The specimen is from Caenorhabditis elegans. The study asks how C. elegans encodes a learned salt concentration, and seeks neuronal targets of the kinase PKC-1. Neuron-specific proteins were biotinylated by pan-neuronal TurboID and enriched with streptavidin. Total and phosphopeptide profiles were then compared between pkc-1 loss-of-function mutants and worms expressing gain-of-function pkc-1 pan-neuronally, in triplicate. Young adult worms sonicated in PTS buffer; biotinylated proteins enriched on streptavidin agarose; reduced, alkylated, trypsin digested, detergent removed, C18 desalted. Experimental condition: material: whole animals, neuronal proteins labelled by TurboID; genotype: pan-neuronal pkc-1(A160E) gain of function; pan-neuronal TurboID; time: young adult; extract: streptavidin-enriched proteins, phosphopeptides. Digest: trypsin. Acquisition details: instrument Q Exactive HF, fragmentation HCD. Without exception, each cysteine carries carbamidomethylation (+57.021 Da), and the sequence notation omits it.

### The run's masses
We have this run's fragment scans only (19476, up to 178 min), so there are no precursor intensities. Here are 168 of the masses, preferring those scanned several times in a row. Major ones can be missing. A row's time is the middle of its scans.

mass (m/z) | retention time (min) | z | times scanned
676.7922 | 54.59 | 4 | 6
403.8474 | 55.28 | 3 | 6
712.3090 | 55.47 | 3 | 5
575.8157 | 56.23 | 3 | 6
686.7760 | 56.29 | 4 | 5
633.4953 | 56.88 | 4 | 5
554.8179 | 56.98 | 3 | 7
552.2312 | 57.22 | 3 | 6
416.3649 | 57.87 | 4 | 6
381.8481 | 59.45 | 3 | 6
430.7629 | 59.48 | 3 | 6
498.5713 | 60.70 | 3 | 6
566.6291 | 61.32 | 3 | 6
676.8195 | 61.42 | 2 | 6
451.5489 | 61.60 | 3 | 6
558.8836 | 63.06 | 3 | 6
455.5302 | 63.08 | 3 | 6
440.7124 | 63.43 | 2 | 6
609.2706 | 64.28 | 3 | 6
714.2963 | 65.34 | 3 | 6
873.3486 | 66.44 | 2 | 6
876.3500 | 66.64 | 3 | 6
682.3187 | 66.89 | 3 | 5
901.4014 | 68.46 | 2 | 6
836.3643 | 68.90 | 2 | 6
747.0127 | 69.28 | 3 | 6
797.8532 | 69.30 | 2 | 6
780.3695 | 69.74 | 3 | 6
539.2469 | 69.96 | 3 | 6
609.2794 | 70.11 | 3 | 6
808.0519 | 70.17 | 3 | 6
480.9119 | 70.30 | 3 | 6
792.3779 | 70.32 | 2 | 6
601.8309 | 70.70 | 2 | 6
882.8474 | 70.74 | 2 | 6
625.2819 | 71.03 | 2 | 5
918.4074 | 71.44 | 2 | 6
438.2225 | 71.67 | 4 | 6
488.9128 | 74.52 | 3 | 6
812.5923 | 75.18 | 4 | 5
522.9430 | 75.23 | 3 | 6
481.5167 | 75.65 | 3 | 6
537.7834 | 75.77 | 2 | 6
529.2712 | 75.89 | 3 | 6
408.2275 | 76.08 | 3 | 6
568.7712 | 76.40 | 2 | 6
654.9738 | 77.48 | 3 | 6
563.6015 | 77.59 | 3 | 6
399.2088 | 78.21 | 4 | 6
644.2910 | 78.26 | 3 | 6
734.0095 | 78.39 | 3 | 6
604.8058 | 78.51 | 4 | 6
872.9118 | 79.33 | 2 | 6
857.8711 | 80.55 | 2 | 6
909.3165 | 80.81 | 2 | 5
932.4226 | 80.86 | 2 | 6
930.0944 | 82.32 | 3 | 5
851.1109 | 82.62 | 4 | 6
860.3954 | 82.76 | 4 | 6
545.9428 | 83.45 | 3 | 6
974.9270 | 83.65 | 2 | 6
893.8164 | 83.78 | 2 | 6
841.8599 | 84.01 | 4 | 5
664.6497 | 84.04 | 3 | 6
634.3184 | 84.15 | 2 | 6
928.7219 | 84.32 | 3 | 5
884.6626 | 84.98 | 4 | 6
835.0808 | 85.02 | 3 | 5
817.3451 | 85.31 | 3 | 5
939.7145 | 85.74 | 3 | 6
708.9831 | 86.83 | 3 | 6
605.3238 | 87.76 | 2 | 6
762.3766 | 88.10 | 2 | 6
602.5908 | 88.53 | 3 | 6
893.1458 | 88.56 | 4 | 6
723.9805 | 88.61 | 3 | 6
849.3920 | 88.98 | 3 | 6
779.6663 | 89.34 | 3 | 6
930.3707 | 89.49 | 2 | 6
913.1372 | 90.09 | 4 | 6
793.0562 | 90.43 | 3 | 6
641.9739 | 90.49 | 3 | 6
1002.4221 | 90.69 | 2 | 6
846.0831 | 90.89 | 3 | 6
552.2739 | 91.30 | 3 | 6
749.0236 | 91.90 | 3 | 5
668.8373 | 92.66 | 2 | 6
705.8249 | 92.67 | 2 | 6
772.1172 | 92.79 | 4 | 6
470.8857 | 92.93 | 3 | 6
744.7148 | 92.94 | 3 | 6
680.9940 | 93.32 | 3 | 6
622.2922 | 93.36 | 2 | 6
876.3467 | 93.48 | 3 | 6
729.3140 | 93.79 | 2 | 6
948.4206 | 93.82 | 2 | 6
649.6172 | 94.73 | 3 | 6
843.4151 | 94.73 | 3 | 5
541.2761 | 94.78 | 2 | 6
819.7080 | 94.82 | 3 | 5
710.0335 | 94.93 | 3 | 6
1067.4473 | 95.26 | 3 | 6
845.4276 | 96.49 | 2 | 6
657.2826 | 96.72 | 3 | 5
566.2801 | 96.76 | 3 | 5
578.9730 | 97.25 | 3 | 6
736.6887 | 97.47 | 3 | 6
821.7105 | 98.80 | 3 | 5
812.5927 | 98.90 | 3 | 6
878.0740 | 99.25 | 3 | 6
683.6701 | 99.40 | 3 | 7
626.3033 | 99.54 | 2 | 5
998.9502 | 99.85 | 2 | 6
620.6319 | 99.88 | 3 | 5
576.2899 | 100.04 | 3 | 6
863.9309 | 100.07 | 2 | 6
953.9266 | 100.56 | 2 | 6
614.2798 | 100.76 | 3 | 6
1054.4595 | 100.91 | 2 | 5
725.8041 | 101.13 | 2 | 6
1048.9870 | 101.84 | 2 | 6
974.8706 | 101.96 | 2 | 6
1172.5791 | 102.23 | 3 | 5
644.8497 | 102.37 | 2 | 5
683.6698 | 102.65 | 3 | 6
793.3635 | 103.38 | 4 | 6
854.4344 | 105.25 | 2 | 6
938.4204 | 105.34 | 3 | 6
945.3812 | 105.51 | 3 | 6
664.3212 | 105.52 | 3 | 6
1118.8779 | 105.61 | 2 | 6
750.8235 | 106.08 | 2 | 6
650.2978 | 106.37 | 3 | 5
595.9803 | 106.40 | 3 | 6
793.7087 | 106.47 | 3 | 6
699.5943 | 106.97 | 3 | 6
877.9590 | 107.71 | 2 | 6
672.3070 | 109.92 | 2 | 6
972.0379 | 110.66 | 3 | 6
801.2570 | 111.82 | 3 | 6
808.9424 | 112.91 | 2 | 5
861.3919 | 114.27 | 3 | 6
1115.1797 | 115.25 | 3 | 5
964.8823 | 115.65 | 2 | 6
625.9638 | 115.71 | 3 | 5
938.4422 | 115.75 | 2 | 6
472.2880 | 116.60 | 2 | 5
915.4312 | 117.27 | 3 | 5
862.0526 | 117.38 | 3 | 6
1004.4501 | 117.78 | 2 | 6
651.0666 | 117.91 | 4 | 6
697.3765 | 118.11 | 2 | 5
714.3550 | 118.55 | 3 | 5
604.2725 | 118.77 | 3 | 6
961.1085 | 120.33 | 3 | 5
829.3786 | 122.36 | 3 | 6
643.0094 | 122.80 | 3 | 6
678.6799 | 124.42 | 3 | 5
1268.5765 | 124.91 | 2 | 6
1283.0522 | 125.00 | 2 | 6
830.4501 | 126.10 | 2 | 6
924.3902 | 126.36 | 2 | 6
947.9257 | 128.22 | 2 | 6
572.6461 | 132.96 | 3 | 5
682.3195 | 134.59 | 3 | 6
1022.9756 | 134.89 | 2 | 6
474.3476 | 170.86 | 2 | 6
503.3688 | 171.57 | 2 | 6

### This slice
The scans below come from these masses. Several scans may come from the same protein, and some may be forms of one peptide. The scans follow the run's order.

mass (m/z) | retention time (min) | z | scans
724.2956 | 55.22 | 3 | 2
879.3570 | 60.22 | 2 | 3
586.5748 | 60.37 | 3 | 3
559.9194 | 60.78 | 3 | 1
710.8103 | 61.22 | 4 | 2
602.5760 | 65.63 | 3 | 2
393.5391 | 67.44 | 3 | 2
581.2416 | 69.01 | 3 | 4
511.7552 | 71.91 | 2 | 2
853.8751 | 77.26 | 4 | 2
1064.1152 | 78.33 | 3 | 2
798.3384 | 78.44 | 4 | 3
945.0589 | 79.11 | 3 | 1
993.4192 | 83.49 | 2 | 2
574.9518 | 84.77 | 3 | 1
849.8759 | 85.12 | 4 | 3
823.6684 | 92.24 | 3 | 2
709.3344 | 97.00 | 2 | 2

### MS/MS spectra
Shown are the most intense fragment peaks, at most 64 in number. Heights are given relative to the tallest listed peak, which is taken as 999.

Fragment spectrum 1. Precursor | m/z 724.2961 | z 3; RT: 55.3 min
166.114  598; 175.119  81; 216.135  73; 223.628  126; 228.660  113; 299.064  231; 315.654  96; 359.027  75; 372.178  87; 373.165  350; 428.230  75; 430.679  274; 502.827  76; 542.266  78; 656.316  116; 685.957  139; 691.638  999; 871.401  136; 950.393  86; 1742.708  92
Top candidate: RGDVNNSQVQDDDS[+79.9663]DDRR (near certain, 99%)
Peak labels:
166.114  598 y2^2; 175.119  81 y1; 216.135  73 ?; 223.628  126 y3^2; 228.660  113 ?; 299.064  231 ?; 315.654  96 y5-H3PO4^2; 359.027  75 ?; 372.178  87 b7^2; 373.165  350 y6-H3PO4^2; 428.230  75 b4; 430.679  274 y7-H3PO4^2; 502.827  76 ?; 542.266  78 b5; 656.316  116 b6; 685.957  139 ?; 691.638  999 prec-H3PO4^3; 871.401  136 b8; 950.393  86 ?; 1742.708  92 b16-H3PO4

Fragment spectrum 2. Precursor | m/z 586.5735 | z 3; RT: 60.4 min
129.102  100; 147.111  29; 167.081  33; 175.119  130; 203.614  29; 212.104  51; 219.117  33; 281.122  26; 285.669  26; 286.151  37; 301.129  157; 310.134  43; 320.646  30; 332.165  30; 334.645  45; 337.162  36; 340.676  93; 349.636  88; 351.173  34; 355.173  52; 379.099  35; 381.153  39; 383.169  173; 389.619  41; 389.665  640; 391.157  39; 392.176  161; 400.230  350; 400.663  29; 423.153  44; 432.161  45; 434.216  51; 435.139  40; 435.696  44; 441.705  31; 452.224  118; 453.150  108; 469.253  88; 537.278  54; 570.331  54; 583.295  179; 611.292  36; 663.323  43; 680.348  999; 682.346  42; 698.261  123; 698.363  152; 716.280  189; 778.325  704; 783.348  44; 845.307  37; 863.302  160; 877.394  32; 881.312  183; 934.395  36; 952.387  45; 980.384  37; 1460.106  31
Top candidate: ERS[+79.9663]PPSM[+15.9949]VPNS[+79.9663]PQR (near certain, 99%)
Peak labels:
129.102  100 ?; 147.111  29 ?; 167.081  33 ?; 175.119  130 y1; 203.614  29 ?; 212.104  51 PN internal; 219.117  33 ?; 281.122  26 ?; 285.669  26 ?; 286.151  37 b2; 301.129  157 ?; 310.134  43 ?; 320.646  30 ?; 332.165  30 ?; 334.645  45 ?; 337.162  36 ?; 340.676  93 y6-H3PO4^2; 349.636  88 ?; 351.173  34 ?; 355.173  52 b3-H3PO4; 379.099  35 PNS[+79.9663] internal; 381.153  39 y6-NH3^2; 383.169  173 ?; 389.619  41 ?; 389.665  640 y6^2; 391.157  39 ?; 392.176  161 b7-H3PO4^2; 400.230  350 y3; 400.663  29 ?; 423.153  44 ?; 432.161  45 b7-H2O^2; 434.216  51 ?; 435.139  40 b3-H2O; 435.696  44 ?; 441.705  31 b8-H3PO4^2; 452.224  118 b4-H3PO4; 453.150  108 b3; 469.253  88 y4-H3PO4; 537.278  54 ?; 570.331  54 ?; 583.295  179 y5-H3PO4; 611.292  36 ?; 663.323  43 ?; 680.348  999 y6-H3PO4; 682.346  42 ?; 698.261  123 ?; 698.363  152 ?; 716.280  189 b6-H2O; 778.325  704 y6; 783.348  44 b7-H3PO4; 845.307  37 ?; 863.302  160 ?; 877.394  32 y7; 881.312  183 ?; 934.395  36 ?; 952.387  45 ?; 980.384  37 b8; 1460.106  31 ?

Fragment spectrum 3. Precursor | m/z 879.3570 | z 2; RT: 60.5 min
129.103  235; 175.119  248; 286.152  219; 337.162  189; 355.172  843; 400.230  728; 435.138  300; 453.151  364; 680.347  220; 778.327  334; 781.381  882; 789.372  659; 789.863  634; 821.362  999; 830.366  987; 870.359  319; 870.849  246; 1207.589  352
Same neutral mass as scan 2, in a different charge state and at about the same time. The peaks in common include that scan's b2, b3, y1, y3 and y6.
Top candidate: ERS[+79.9663]PPSM[+15.9949]VPNS[+79.9663]PQR (very likely, 90%)
Peak labels:
129.103  235 ?; 175.119  248 y1; 286.152  219 b2; 337.162  189 ?; 355.172  843 b3-H3PO4; 400.230  728 y3; 435.138  300 b3-H2O; 453.151  364 b3; 680.347  220 y6-H3PO4; 778.327  334 y6; 781.381  882 ?; 789.372  659 ?; 789.863  634 ?; 821.362  999 ?; 830.366  987 prec-H3PO4^2; 870.359  319 prec-H2O^2; 870.849  246 prec-NH3^2; 1207.589  352 y11-H3PO4

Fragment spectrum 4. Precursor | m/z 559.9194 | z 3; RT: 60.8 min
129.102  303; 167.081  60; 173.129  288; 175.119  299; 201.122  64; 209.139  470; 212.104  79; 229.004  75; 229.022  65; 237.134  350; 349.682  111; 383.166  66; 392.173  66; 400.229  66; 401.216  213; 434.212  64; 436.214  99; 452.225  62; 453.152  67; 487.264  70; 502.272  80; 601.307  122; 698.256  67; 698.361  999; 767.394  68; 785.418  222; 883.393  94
Against scan 2, this peptide measures about 79.96 Da lighter. Shared peaks include that scan's b3, y1 and y3. Shifted by that mass, divided by the ion's charge: that scan's y6 to 698.36, y6^2 to 349.68.
Top candidate: ERS[+79.9663]PPSM[+15.9949]VPNSPQR (very likely, 90%); ERSPPS[+79.9663]M[+15.9949]VPNSPQR (long shot, 10%)
Positional isomers that this scan does not fully resolve.
Peak labels for the first candidate:
129.102  303 ?; 167.081  60 ?; 173.129  288 ?; 175.119  299 y1; 201.122  64 ?; 209.139  470 ?; 212.104  79 PN internal; 229.004  75 ?; 229.022  65 ?; 237.134  350 ?; 349.682  111 y6^2; 383.166  66 ?; 392.173  66 b7-H3PO4^2; 400.229  66 y3; 401.216  213 ?; 434.212  64 ?; 436.214  99 ?; 452.225  62 b4-H3PO4; 453.152  67 b3; 487.264  70 y4; 502.272  80 ?; 601.307  122 y5; 698.256  67 ?; 698.361  999 y6; 767.394  68 ?; 785.418  222 ?; 883.393  94 ?

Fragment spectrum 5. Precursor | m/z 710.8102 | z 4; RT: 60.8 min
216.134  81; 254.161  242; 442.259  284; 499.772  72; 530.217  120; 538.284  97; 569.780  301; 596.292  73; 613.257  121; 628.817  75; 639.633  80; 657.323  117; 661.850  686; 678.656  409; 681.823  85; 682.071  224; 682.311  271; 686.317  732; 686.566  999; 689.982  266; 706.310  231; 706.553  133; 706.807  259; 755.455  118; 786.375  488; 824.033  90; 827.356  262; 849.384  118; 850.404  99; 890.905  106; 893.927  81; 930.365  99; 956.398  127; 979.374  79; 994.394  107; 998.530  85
Top candidate: EREDT[+79.9663]VDESKGEEEEDQGVRPAQK (very likely, 85%)
Peak labels:
216.134  81 SK internal; 254.161  242 RP internal; 442.259  284 y8^2; 499.772  72 y9^2; 530.217  120 b4; 538.284  97 ?; 569.780  301 ?; 596.292  73 y16^3; 613.257  121 b5-H3PO4; 628.817  75 y11^2; 639.633  80 ?; 657.323  117 ?; 661.850  686 ?; 678.656  409 ?; 681.823  85 ?; 682.071  224 ?; 682.311  271 ?; 686.317  732 prec-H3PO4^4; 686.566  999 prec-H3PO4^4 M+1; 689.982  266 ?; 706.310  231 prec-H2O^4; 706.553  133 prec-NH3^4; 706.807  259 prec-NH3^4 M+1; 755.455  118 y7; 786.375  488 y14^2; 824.033  90 ?; 827.356  262 b7-H3PO4; 849.384  118 ?; 850.404  99 y15^2; 890.905  106 ?; 893.927  81 y16^2; 930.365  99 b16-H3PO4^2; 956.398  127 b8-H3PO4; 979.374  79 b16^2; 994.394  107 b17-H3PO4^2; 998.530  85 y9

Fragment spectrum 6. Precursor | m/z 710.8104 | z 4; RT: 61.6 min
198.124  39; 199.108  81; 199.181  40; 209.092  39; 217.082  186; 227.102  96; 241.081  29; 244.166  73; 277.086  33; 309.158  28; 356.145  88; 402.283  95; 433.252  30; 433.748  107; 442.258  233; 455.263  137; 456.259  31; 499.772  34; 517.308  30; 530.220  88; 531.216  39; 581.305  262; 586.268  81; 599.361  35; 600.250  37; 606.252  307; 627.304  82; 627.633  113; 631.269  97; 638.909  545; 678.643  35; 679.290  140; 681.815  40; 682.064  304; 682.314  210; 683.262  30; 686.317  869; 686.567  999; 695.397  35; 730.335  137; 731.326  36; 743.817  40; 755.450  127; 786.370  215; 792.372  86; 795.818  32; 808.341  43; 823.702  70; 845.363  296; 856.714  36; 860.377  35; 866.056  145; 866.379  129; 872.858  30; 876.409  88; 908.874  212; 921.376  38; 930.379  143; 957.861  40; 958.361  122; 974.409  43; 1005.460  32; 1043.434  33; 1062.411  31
Same precursor as scan 5. A modification may sit on another residue here, which would move the fragments between the two sites. The peaks in common include that scan's b4, y7, y8^2, y9^2 and y14^2.
Top candidate: EREDTVDES[+79.9663]KGEEEEDQGVRPAQK (near certain, 99%)
Peak labels:
198.124  39 ?; 199.108  81 ?; 199.181  40 ?; 209.092  39 ?; 217.082  186 ?; 227.102  96 ?; 241.081  29 ?; 244.166  73 ?; 277.086  33 ?; 309.158  28 ?; 356.145  88 ?; 402.283  95 ?; 433.252  30 ?; 433.748  107 y8-NH3^2; 442.258  233 y8^2; 455.263  137 ?; 456.259  31 ?; 499.772  34 y9^2; 517.308  30 ?; 530.220  88 b4; 531.216  39 ?; 581.305  262 ?; 586.268  81 b10-H3PO4^2; 599.361  35 y5; 600.250  37 ?; 606.252  307 ?; 627.304  82 ?; 627.633  113 ?; 631.269  97 b5; 638.909  545 ?; 678.643  35 ?; 679.290  140 b12-H3PO4^2; 681.815  40 ?; 682.064  304 ?; 682.314  210 ?; 683.262  30 ?; 686.317  869 prec-H3PO4^4; 686.567  999 prec-H3PO4^4 M+1; 695.397  35 ?; 730.335  137 b6; 731.326  36 ?; 743.817  40 b13-H3PO4^2; 755.450  127 y7; 786.370  215 y14^2; 792.372  86 ?; 795.818  32 ?; 808.341  43 b14-H3PO4^2; 823.702  70 ?; 845.363  296 b7; 856.714  36 ?; 860.377  35 ?; 866.056  145 ?; 866.379  129 ?; 872.858  30 b15-H3PO4^2; 876.409  88 ?; 908.874  212 ?; 921.376  38 ?; 930.379  143 b16-H3PO4^2; 957.861  40 ?; 958.361  122 ?; 974.409  43 b8; 1005.460  32 ?; 1043.434  33 b9-H3PO4; 1062.411  31 ?

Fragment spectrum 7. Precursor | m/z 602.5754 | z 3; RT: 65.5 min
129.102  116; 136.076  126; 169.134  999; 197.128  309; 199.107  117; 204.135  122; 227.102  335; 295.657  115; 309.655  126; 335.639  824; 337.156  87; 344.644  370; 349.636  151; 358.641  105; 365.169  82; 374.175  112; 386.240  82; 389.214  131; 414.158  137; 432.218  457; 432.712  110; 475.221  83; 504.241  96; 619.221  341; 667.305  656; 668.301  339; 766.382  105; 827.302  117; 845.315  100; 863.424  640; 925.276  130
Top candidate: ERS[+79.9663]PS[+79.9663]PEPVYDANGK (near certain, 99%)
Peak labels:
129.102  116 y1-H2O; 136.076  126 immonium Y; 169.134  999 ?; 197.128  309 ?; 199.107  117 ?; 204.135  122 y2; 227.102  335 ?; 295.657  115 ?; 309.655  126 ?; 335.639  824 ?; 337.156  87 ?; 344.644  370 ?; 349.636  151 ?; 358.641  105 b6-H3PO4^2; 365.169  82 ?; 374.175  112 ?; 386.240  82 ?; 389.214  131 y4; 414.158  137 ?; 432.218  457 y8^2; 432.712  110 ?; 475.221  83 PVYD internal; 504.241  96 y5; 619.221  341 b5-H3PO4; 667.305  656 y6; 668.301  339 ?; 766.382  105 y7; 827.302  117 ?; 845.315  100 b7-H3PO4; 863.424  640 y8; 925.276  130 b7-H2O

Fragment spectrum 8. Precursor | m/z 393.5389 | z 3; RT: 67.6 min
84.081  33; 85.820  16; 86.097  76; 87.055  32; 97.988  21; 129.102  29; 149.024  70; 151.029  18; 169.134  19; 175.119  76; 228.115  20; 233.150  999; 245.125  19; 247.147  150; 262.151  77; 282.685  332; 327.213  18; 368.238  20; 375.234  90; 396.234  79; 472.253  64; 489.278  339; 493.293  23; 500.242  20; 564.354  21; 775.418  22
Top candidate: RAVS[+79.9663]PVNLSR (near certain, 99%)
Peak labels:
84.081  33 ?; 85.820  16 ?; 86.097  76 immonium L/I; 87.055  32 immonium N; 97.988  21 ?; 129.102  29 ?; 149.024  70 ?; 151.029  18 ?; 169.134  19 ?; 175.119  76 y1; 228.115  20 ?; 233.150  999 ?; 245.125  19 y2-NH3; 247.147  150 b5-H3PO4^2; 262.151  77 y2; 282.685  332 ?; 327.213  18 b3; 368.238  20 ?; 375.234  90 y3; 396.234  79 b4-H3PO4; 472.253  64 y4-NH3; 489.278  339 y4; 493.293  23 b5-H3PO4; 500.242  20 ?; 564.354  21 ?; 775.418  22 ?

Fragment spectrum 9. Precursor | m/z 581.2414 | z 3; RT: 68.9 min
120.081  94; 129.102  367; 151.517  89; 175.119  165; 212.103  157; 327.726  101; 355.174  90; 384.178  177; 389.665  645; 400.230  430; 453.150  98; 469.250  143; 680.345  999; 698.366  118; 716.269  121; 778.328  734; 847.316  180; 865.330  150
Compared with scan 2, this peptide measures about 16.00 Da lighter. Shared peaks include scan 2's b3, y1, y3, y6 and y6^2.
Top candidate: ERS[+79.9663]PPSMVPNS[+79.9663]PQR (very likely, 90%)
Peak labels:
120.081  94 ?; 129.102  367 ?; 151.517  89 ?; 175.119  165 y1; 212.103  157 PN internal; 327.726  101 ?; 355.174  90 b3-H3PO4; 384.178  177 b7-H3PO4^2; 389.665  645 y6^2; 400.230  430 y3; 453.150  98 b3; 469.250  143 y4-H3PO4; 680.345  999 y6-H3PO4; 698.366  118 ?; 716.269  121 b6-H2O; 778.328  734 y6; 847.316  180 b7-H2O; 865.330  150 b7

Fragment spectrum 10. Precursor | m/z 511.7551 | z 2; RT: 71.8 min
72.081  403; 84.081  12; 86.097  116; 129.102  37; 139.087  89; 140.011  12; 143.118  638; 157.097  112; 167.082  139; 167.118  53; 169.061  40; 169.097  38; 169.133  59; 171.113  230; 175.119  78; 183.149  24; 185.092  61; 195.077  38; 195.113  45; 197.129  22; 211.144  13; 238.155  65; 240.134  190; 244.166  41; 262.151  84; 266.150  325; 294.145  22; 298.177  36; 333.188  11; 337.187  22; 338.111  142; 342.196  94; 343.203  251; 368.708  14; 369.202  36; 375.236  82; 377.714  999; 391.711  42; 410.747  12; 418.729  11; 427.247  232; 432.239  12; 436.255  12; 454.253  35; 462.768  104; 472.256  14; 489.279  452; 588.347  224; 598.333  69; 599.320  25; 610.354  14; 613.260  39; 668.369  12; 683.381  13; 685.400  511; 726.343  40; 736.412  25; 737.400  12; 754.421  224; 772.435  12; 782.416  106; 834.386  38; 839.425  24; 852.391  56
Relative to scan 8, the neutral mass is about 156.10 Da lighter. Shared peaks include scan 8's y1, y2, y3 and y4. Moved by the same mass: scan 8's b3 to 171.11 (b2 here).
Top candidate: AVS[+79.9663]PVNLSR (near certain, 99%)
Peak labels:
72.081  403 immonium V; 84.081  12 ?; 86.097  116 immonium L/I; 129.102  37 ?; 139.087  89 ?; 140.011  12 ?; 143.118  638 a2; 157.097  112 ?; 167.082  139 ?; 167.118  53 ?; 169.061  40 ?; 169.097  38 ?; 169.133  59 PV-CO internal; 171.113  230 b2; 175.119  78 y1; 183.149  24 ?; 185.092  61 ?; 195.077  38 ?; 195.113  45 ?; 197.129  22 PV internal; 211.144  13 ?; 238.155  65 ?; 240.134  190 b3-H3PO4; 244.166  41 ?; 262.151  84 y2; 266.150  325 ?; 294.145  22 ?; 298.177  36 ?; 333.188  11 ?; 337.187  22 b4-H3PO4; 338.111  142 b3; 342.196  94 ?; 343.203  251 y6^2; 368.708  14 ?; 369.202  36 ?; 375.236  82 y3; 377.714  999 y7-H3PO4^2; 391.711  42 ?; 410.747  12 ?; 418.729  11 ?; 427.247  232 y8-H3PO4^2; 432.239  12 ?; 436.255  12 b5-H3PO4; 454.253  35 ?; 462.768  104 prec-H3PO4^2; 472.256  14 y4-NH3; 489.279  452 y4; 588.347  224 y5; 598.333  69 ?; 599.320  25 ?; 610.354  14 ?; 613.260  39 ?; 668.369  12 y6-NH3; 683.381  13 ?; 685.400  511 y6; 726.343  40 ?; 736.412  25 ?; 737.400  12 ?; 754.421  224 y7-H3PO4; 772.435  12 ?; 782.416  106 ?; 834.386  38 y7-H2O; 839.425  24 ?; 852.391  56 y7

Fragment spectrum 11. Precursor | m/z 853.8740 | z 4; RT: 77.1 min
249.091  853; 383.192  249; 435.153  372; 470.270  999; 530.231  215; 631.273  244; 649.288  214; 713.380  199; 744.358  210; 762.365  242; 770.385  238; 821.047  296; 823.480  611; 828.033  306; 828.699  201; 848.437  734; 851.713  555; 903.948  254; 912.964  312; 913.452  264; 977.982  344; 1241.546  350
Top candidate: TM[+15.9949]ADLTIADS[+79.9663]DNDEEGVDTNKEEPKQPPTR (very likely, 90%)
Peak labels:
249.091  853 b2; 383.192  249 ?; 435.153  372 b4; 470.270  999 y4; 530.231  215 b5-H2O; 631.273  244 b6-H2O; 649.288  214 b6; 713.380  199 ?; 744.358  210 b7-H2O; 762.365  242 b7; 770.385  238 y13^2; 821.047  296 ?; 823.480  611 y7; 828.033  306 ?; 828.699  201 ?; 848.437  734 y15^2; 851.713  555 ?; 903.948  254 y16-H2O^2; 912.964  312 y16^2; 913.452  264 ?; 977.982  344 ?; 1241.546  350 y22-H3PO4^2

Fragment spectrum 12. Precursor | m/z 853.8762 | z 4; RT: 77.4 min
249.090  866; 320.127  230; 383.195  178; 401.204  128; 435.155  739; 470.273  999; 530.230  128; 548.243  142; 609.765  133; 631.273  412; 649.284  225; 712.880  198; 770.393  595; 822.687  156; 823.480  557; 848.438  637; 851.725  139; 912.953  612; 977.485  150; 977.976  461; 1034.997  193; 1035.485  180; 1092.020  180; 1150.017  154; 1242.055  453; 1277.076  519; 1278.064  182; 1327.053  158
Same precursor as scan 11 and at about the same time. Shared peaks include scan 11's b2, b4, b6, y4, y7, y13^2, y15^2 and y16^2.
Top candidate: TM[+15.9949]ADLTIADS[+79.9663]DNDEEGVDTNKEEPKQPPTR (near certain, 98%)
Peak labels:
249.090  866 b2; 320.127  230 b3; 383.195  178 ?; 401.204  128 ADLT internal; 435.155  739 b4; 470.273  999 y4; 530.230  128 b5-H2O; 548.243  142 b5; 609.765  133 ?; 631.273  412 b6-H2O; 649.284  225 b6; 712.880  198 y12^2; 770.393  595 y13^2; 822.687  156 ?; 823.480  557 y7; 848.438  637 y15^2; 851.725  139 ?; 912.953  612 y16^2; 977.485  150 y17^2; 977.976  461 ?; 1034.997  193 y18^2; 1035.485  180 ?; 1092.020  180 y19^2; 1150.017  154 ?; 1242.055  453 ?; 1277.076  519 y23-H3PO4^2; 1278.064  182 ?; 1327.053  158 ?

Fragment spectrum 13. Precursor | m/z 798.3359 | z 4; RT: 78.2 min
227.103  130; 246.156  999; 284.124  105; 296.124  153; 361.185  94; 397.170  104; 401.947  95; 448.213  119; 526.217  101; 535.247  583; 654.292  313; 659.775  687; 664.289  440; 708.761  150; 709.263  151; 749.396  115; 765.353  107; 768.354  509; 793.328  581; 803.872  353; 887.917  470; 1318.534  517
Top candidate: HKDGTPIQDGEEIDAPAPES[+79.9663]TEEESSDAR (toss-up, 60%); HKDGTPIQDGEEIDAPAPEST[+79.9663]EEESSDAR (long shot, 25%)
Positional isomers that this scan does not fully resolve.
Peak labels for the first candidate:
227.103  130 PE internal; 246.156  999 y2; 284.124  105 DAP internal; 296.124  153 ?; 361.185  94 y3; 397.170  104 y7^2; 401.947  95 ?; 448.213  119 y4; 526.217  101 ?; 535.247  583 y5; 654.292  313 b12^2; 659.775  687 y12-H3PO4^2; 664.289  440 y6; 708.761  150 y12^2; 709.263  151 y12^2 M+1; 749.396  115 b7; 765.353  107 ?; 768.354  509 b14^2; 793.328  581 y7; 803.872  353 b15^2; 887.917  470 b17^2; 1318.534  517 y12-H3PO4

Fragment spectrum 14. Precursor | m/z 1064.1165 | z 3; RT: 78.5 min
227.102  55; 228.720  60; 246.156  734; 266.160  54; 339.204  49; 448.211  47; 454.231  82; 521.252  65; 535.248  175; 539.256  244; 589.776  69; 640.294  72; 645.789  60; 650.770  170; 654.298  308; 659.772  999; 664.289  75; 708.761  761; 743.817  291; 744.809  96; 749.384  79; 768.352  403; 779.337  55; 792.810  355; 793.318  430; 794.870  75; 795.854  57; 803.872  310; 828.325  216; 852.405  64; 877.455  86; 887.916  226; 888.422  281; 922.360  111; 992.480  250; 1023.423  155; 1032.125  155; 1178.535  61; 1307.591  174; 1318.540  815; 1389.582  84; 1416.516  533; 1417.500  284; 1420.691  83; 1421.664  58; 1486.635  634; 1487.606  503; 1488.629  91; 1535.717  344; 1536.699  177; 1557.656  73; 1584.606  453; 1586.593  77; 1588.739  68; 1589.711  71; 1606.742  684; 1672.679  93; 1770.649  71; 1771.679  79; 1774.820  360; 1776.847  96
Top candidate: HKDGTPIQDGEEIDAPAPES[+79.9663]TEEESSDAR (near certain, 98%)
Peak labels:
227.102  55 PE internal; 228.720  60 ?; 246.156  734 y2; 266.160  54 b2; 339.204  49 PIQ internal; 448.211  47 y4; 454.231  82 PIQD internal; 521.252  65 b5-H2O; 535.248  175 y5; 539.256  244 b5; 589.776  69 b11^2; 640.294  72 PIQDGE internal; 645.789  60 b12-NH3^2; 650.770  170 ?; 654.298  308 b12^2; 659.772  999 y12-H3PO4^2; 664.289  75 y6; 708.761  761 y12^2; 743.817  291 y14-H3PO4^2; 744.809  96 ?; 749.384  79 b7; 768.352  403 b14^2; 779.337  55 y15-H3PO4^2; 792.810  355 y14^2; 793.318  430 y14^2 M+1; 794.870  75 b15-H2O^2; 795.854  57 ?; 803.872  310 b15^2; 828.325  216 y15^2; 852.405  64 b16^2; 877.455  86 b8; 887.916  226 b17^2; 888.422  281 b17^2 M+1; 922.360  111 ?; 992.480  250 b9; 1023.423  155 y9; 1032.125  155 ?; 1178.535  61 b11; 1307.591  174 b12; 1318.540  815 y12-H3PO4; 1389.582  84 y13-H3PO4; 1416.516  533 y12; 1417.500  284 ?; 1420.691  83 b13; 1421.664  58 ?; 1486.635  634 y14-H3PO4; 1487.606  503 ?; 1488.629  91 ?; 1535.717  344 b14; 1536.699  177 ?; 1557.656  73 y15-H3PO4; 1584.606  453 y14; 1586.593  77 ?; 1588.739  68 b15-H2O; 1589.711  71 b15-NH3; 1606.742  684 b15; 1672.679  93 y16-H3PO4; 1770.649  71 y16; 1771.679  79 ?; 1774.820  360 b17; 1776.847  96 ?

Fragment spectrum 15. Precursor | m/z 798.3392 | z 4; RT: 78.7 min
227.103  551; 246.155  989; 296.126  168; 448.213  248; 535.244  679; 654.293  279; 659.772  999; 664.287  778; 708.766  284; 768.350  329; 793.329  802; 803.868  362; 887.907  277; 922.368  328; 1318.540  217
Same neutral mass as scan 14, at another charge and at about the same time. The peaks in common include that scan's b12^2, b14^2, b15^2, b17^2, y2, y4, y5 and y6.
Top candidate: HKDGTPIQDGEEIDAPAPES[+79.9663]TEEESSDAR (likely, 70%); HKDGTPIQDGEEIDAPAPEST[+79.9663]EEESSDAR (long shot, 20%)
Positional isomers that this scan does not fully resolve.
Peak labels for the first candidate:
227.103  551 PE internal; 246.155  989 y2; 296.126  168 ?; 448.213  248 y4; 535.244  679 y5; 654.293  279 b12^2; 659.772  999 y12-H3PO4^2; 664.287  778 y6; 708.766  284 ?; 768.350  329 b14^2; 793.329  802 y7; 803.868  362 b15^2; 887.907  277 b17^2; 922.368  328 y8; 1318.540  217 y12-H3PO4

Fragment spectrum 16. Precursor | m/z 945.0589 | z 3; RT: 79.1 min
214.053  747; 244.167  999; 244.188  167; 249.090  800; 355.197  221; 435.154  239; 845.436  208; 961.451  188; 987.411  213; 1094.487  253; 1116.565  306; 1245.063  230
Compared with scan 11, this peptide measures about 579.31 Da lighter. Recurring here: scan 11's b2 and b4. Shifted by that mass: that scan's y7 to 244.17 (y2 here).
Top candidate: TM[+15.9949]ADLTIADS[+79.9663]DNDEEGVDTNKEEPK (very likely, 85%); TM[+15.9949]ADLT[+79.9663]IADSDNDEEGVDTNKEEPK (long shot, 5%)
Positional isomers that this scan does not fully resolve.
Peak labels for the first candidate:
214.053  747 ?; 244.167  999 y2; 244.188  167 ?; 249.090  800 b2; 355.197  221 y3-H2O; 435.154  239 b4; 845.436  208 y7; 961.451  188 ?; 987.411  213 y18-H3PO4^2; 1094.487  253 y20-H3PO4^2; 1116.565  306 y10; 1245.063  230 ?

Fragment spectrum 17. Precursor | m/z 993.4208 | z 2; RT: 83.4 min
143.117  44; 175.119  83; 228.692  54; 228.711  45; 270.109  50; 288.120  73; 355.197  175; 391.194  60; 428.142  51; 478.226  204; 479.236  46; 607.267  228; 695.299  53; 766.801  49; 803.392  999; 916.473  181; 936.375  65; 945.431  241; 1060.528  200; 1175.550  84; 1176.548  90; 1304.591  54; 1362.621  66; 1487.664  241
Top candidate: ETGIGS[+79.9663]GEDGSLPVESSER (near certain, 98%)
Peak labels:
143.117  44 ?; 175.119  83 y1; 228.692  54 ?; 228.711  45 ?; 270.109  50 b3-H2O; 288.120  73 b3; 355.197  175 GSLP internal; 391.194  60 y3; 428.142  51 ?; 478.226  204 y4; 479.236  46 ?; 607.267  228 y5; 695.299  53 ?; 766.801  49 ?; 803.392  999 y7; 916.473  181 y8; 936.375  65 ?; 945.431  241 ?; 1060.528  200 y10; 1175.550  84 y11; 1176.548  90 y11 M+1; 1304.591  54 y12; 1362.621  66 ?; 1487.664  241 y15-H3PO4

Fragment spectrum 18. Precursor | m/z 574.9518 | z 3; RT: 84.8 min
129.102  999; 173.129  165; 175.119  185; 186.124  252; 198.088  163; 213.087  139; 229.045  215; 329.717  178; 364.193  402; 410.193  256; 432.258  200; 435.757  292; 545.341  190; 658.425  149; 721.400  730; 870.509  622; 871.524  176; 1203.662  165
Top candidate: GKS[+79.9663]ENGSLPDLIEKR (toss-up, 55%); GKSENGS[+79.9663]LPDLIEKR (long shot, 35%)
Positional isomers that this scan does not fully resolve.
Peak labels for the first candidate:
129.102  999 ?; 173.129  165 ?; 175.119  185 y1; 186.124  252 b2; 198.088  163 ?; 213.087  139 ?; 229.045  215 ?; 329.717  178 y5^2; 364.193  402 ?; 410.193  256 ?; 432.258  200 y3; 435.757  292 y7^2; 545.341  190 y4; 658.425  149 y5; 721.400  730 ?; 870.509  622 y7; 871.524  176 ?; 1203.662  165 ?

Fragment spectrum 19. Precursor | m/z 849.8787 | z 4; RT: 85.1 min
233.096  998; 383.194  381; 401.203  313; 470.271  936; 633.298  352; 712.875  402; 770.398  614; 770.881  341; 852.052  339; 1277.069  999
Against scan 11, the neutral mass is about 15.98 Da lighter. Recurring here: that scan's y4 and y13^2. Moved by the same mass: that scan's b6 to 633.30.
Top candidate: TMADLTIADS[+79.9663]DNDEEGVDTNKEEPKQPPTR (toss-up, 60%)
Peak labels:
233.096  998 b2; 383.194  381 ?; 401.203  313 ADLT internal; 470.271  936 y4; 633.298  352 b6; 712.875  402 y12^2; 770.398  614 y13^2; 770.881  341 ?; 852.052  339 ?; 1277.069  999 y23-H3PO4^2

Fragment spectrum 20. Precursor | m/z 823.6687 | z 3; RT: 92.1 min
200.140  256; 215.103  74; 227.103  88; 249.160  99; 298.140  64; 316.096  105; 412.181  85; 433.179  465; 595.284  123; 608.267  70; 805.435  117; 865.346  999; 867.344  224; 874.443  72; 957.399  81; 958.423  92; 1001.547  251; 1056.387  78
Top candidate: TLHNEPS[+79.9663]IDDSDSLPCCICR (long shot, 25%); TLHNEPSIDDS[+79.9663]DSLPCCICR (long shot, 20%); TLHNEPSIDDSDS[+79.9663]LPCCICR (long shot, 10%)
Positional isomers that this scan does not fully resolve.
Peak labels for the first candidate:
200.140  256 ?; 215.103  74 ?; 227.103  88 EP internal; 249.160  99 ?; 298.140  64 b5^2; 316.096  105 ?; 412.181  85 ?; 433.179  465 y6^2; 595.284  123 b5; 608.267  70 y4; 805.435  117 ?; 865.346  999 y6; 867.344  224 ?; 874.443  72 b8-H3PO4; 957.399  81 ?; 958.423  92 ?; 1001.547  251 ?; 1056.387  78 ?

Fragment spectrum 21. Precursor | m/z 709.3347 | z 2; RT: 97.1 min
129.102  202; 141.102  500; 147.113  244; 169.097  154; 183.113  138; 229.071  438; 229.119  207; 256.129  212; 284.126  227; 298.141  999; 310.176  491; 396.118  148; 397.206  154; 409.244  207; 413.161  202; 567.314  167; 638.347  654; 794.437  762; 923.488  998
Top candidate: IDS[+79.9663]VEGVASAVYK (near certain, 99%)
Peak labels:
129.102  202 y1-H2O; 141.102  500 ?; 147.113  244 y1; 169.097  154 ?; 183.113  138 ?; 229.071  438 ?; 229.119  207 b2; 256.129  212 ?; 284.126  227 ?; 298.141  999 b3-H3PO4; 310.176  491 y2; 396.118  148 b3; 397.206  154 b4-H3PO4; 409.244  207 y3; 413.161  202 ?; 567.314  167 y5; 638.347  654 y6; 794.437  762 y8; 923.488  998 y9

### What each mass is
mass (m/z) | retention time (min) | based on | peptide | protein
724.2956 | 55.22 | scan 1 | RGDVNNSQVQDDDS[+79.9663]DDRR | casc-3
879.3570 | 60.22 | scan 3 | ERS[+79.9663]PPSM[+15.9949]VPNS[+79.9663]PQR | sfa-1
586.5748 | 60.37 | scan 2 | ERS[+79.9663]PPSM[+15.9949]VPNS[+79.9663]PQR | sfa-1
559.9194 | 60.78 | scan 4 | ERS[+79.9663]PPSM[+15.9949]VPNSPQR (site uncertain) | sfa-1
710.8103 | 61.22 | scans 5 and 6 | EREDTVDES[+79.9663]KGEEEEDQGVRPAQK | casc-3
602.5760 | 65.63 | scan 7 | ERS[+79.9663]PS[+79.9663]PEPVYDANGK | sfa-1
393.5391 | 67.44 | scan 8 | RAVS[+79.9663]PVNLSR | wve-1
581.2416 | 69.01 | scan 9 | ERS[+79.9663]PPSMVPNS[+79.9663]PQR | sfa-1
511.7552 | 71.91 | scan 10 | AVS[+79.9663]PVNLSR | wve-1
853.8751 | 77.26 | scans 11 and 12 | TM[+15.9949]ADLTIADS[+79.9663]DNDEEGVDTNKEEPKQPPTR | Transcription termination factor 2 (P91494)
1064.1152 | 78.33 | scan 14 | HKDGTPIQDGEEIDAPAPES[+79.9663]TEEESSDAR | casc-3
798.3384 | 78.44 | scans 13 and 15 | HKDGTPIQDGEEIDAPAPES[+79.9663]TEEESSDAR (site uncertain) | casc-3
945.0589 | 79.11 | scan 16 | TM[+15.9949]ADLTIADS[+79.9663]DNDEEGVDTNKEEPK (site uncertain) | Transcription termination factor 2 (P91494)
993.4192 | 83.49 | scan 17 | ETGIGS[+79.9663]GEDGSLPVESSER | ida-1
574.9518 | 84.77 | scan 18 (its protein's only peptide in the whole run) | GKS[+79.9663]ENGSLPDLIEKR (site uncertain) | soc-2 (rests on one peptide)
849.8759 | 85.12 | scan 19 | TMADLTIADS[+79.9663]DNDEEGVDTNKEEPKQPPTR (uncertain) | Transcription termination factor 2 (P91494), if the peptide is right
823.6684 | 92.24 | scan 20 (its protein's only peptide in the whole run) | TLHNEPS[+79.9663]IDDSDSLPCCICR (only a guess) | ubr-4, if the peptide is right (rests on one peptide)
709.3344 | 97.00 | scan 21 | IDS[+79.9663]VEGVASAVYK | ida-1

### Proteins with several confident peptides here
- Scans 1, 5, 6, 13, 14 and 15: 3 peptides of Protein CASC3 (casc-3, G5EDE4). These scans cover residues 107-124, 163-191 and 224-247 of its 584 residues.
- Scans 2, 3, 4, 7 and 9: 2 peptides of Branchpoint-bridging protein (sfa-1, G5EF97). These scans cover residues 134-147 and 245-259 of its 699 residues.
- Scans 8 and 10: 2 peptides of Wiskott-Aldrich syndrome protein family member (wve-1, Q9XVK6). These scans cover residues 6-15 of its 468 residues.
- Scans 11, 12 and 16: 2 peptides of Transcription termination factor 2 (CELE_T23H2.3, P91494). These scans cover residues 785-814 of its 1001 residues. Scan 19 may belong here too.
- Scans 17 and 21: 2 peptides of Receptor-type tyrosine-protein phosphatase-like ida-1 (ida-1, G5EGJ5). These scans cover residues 352-364 and 379-397 of its 767 residues.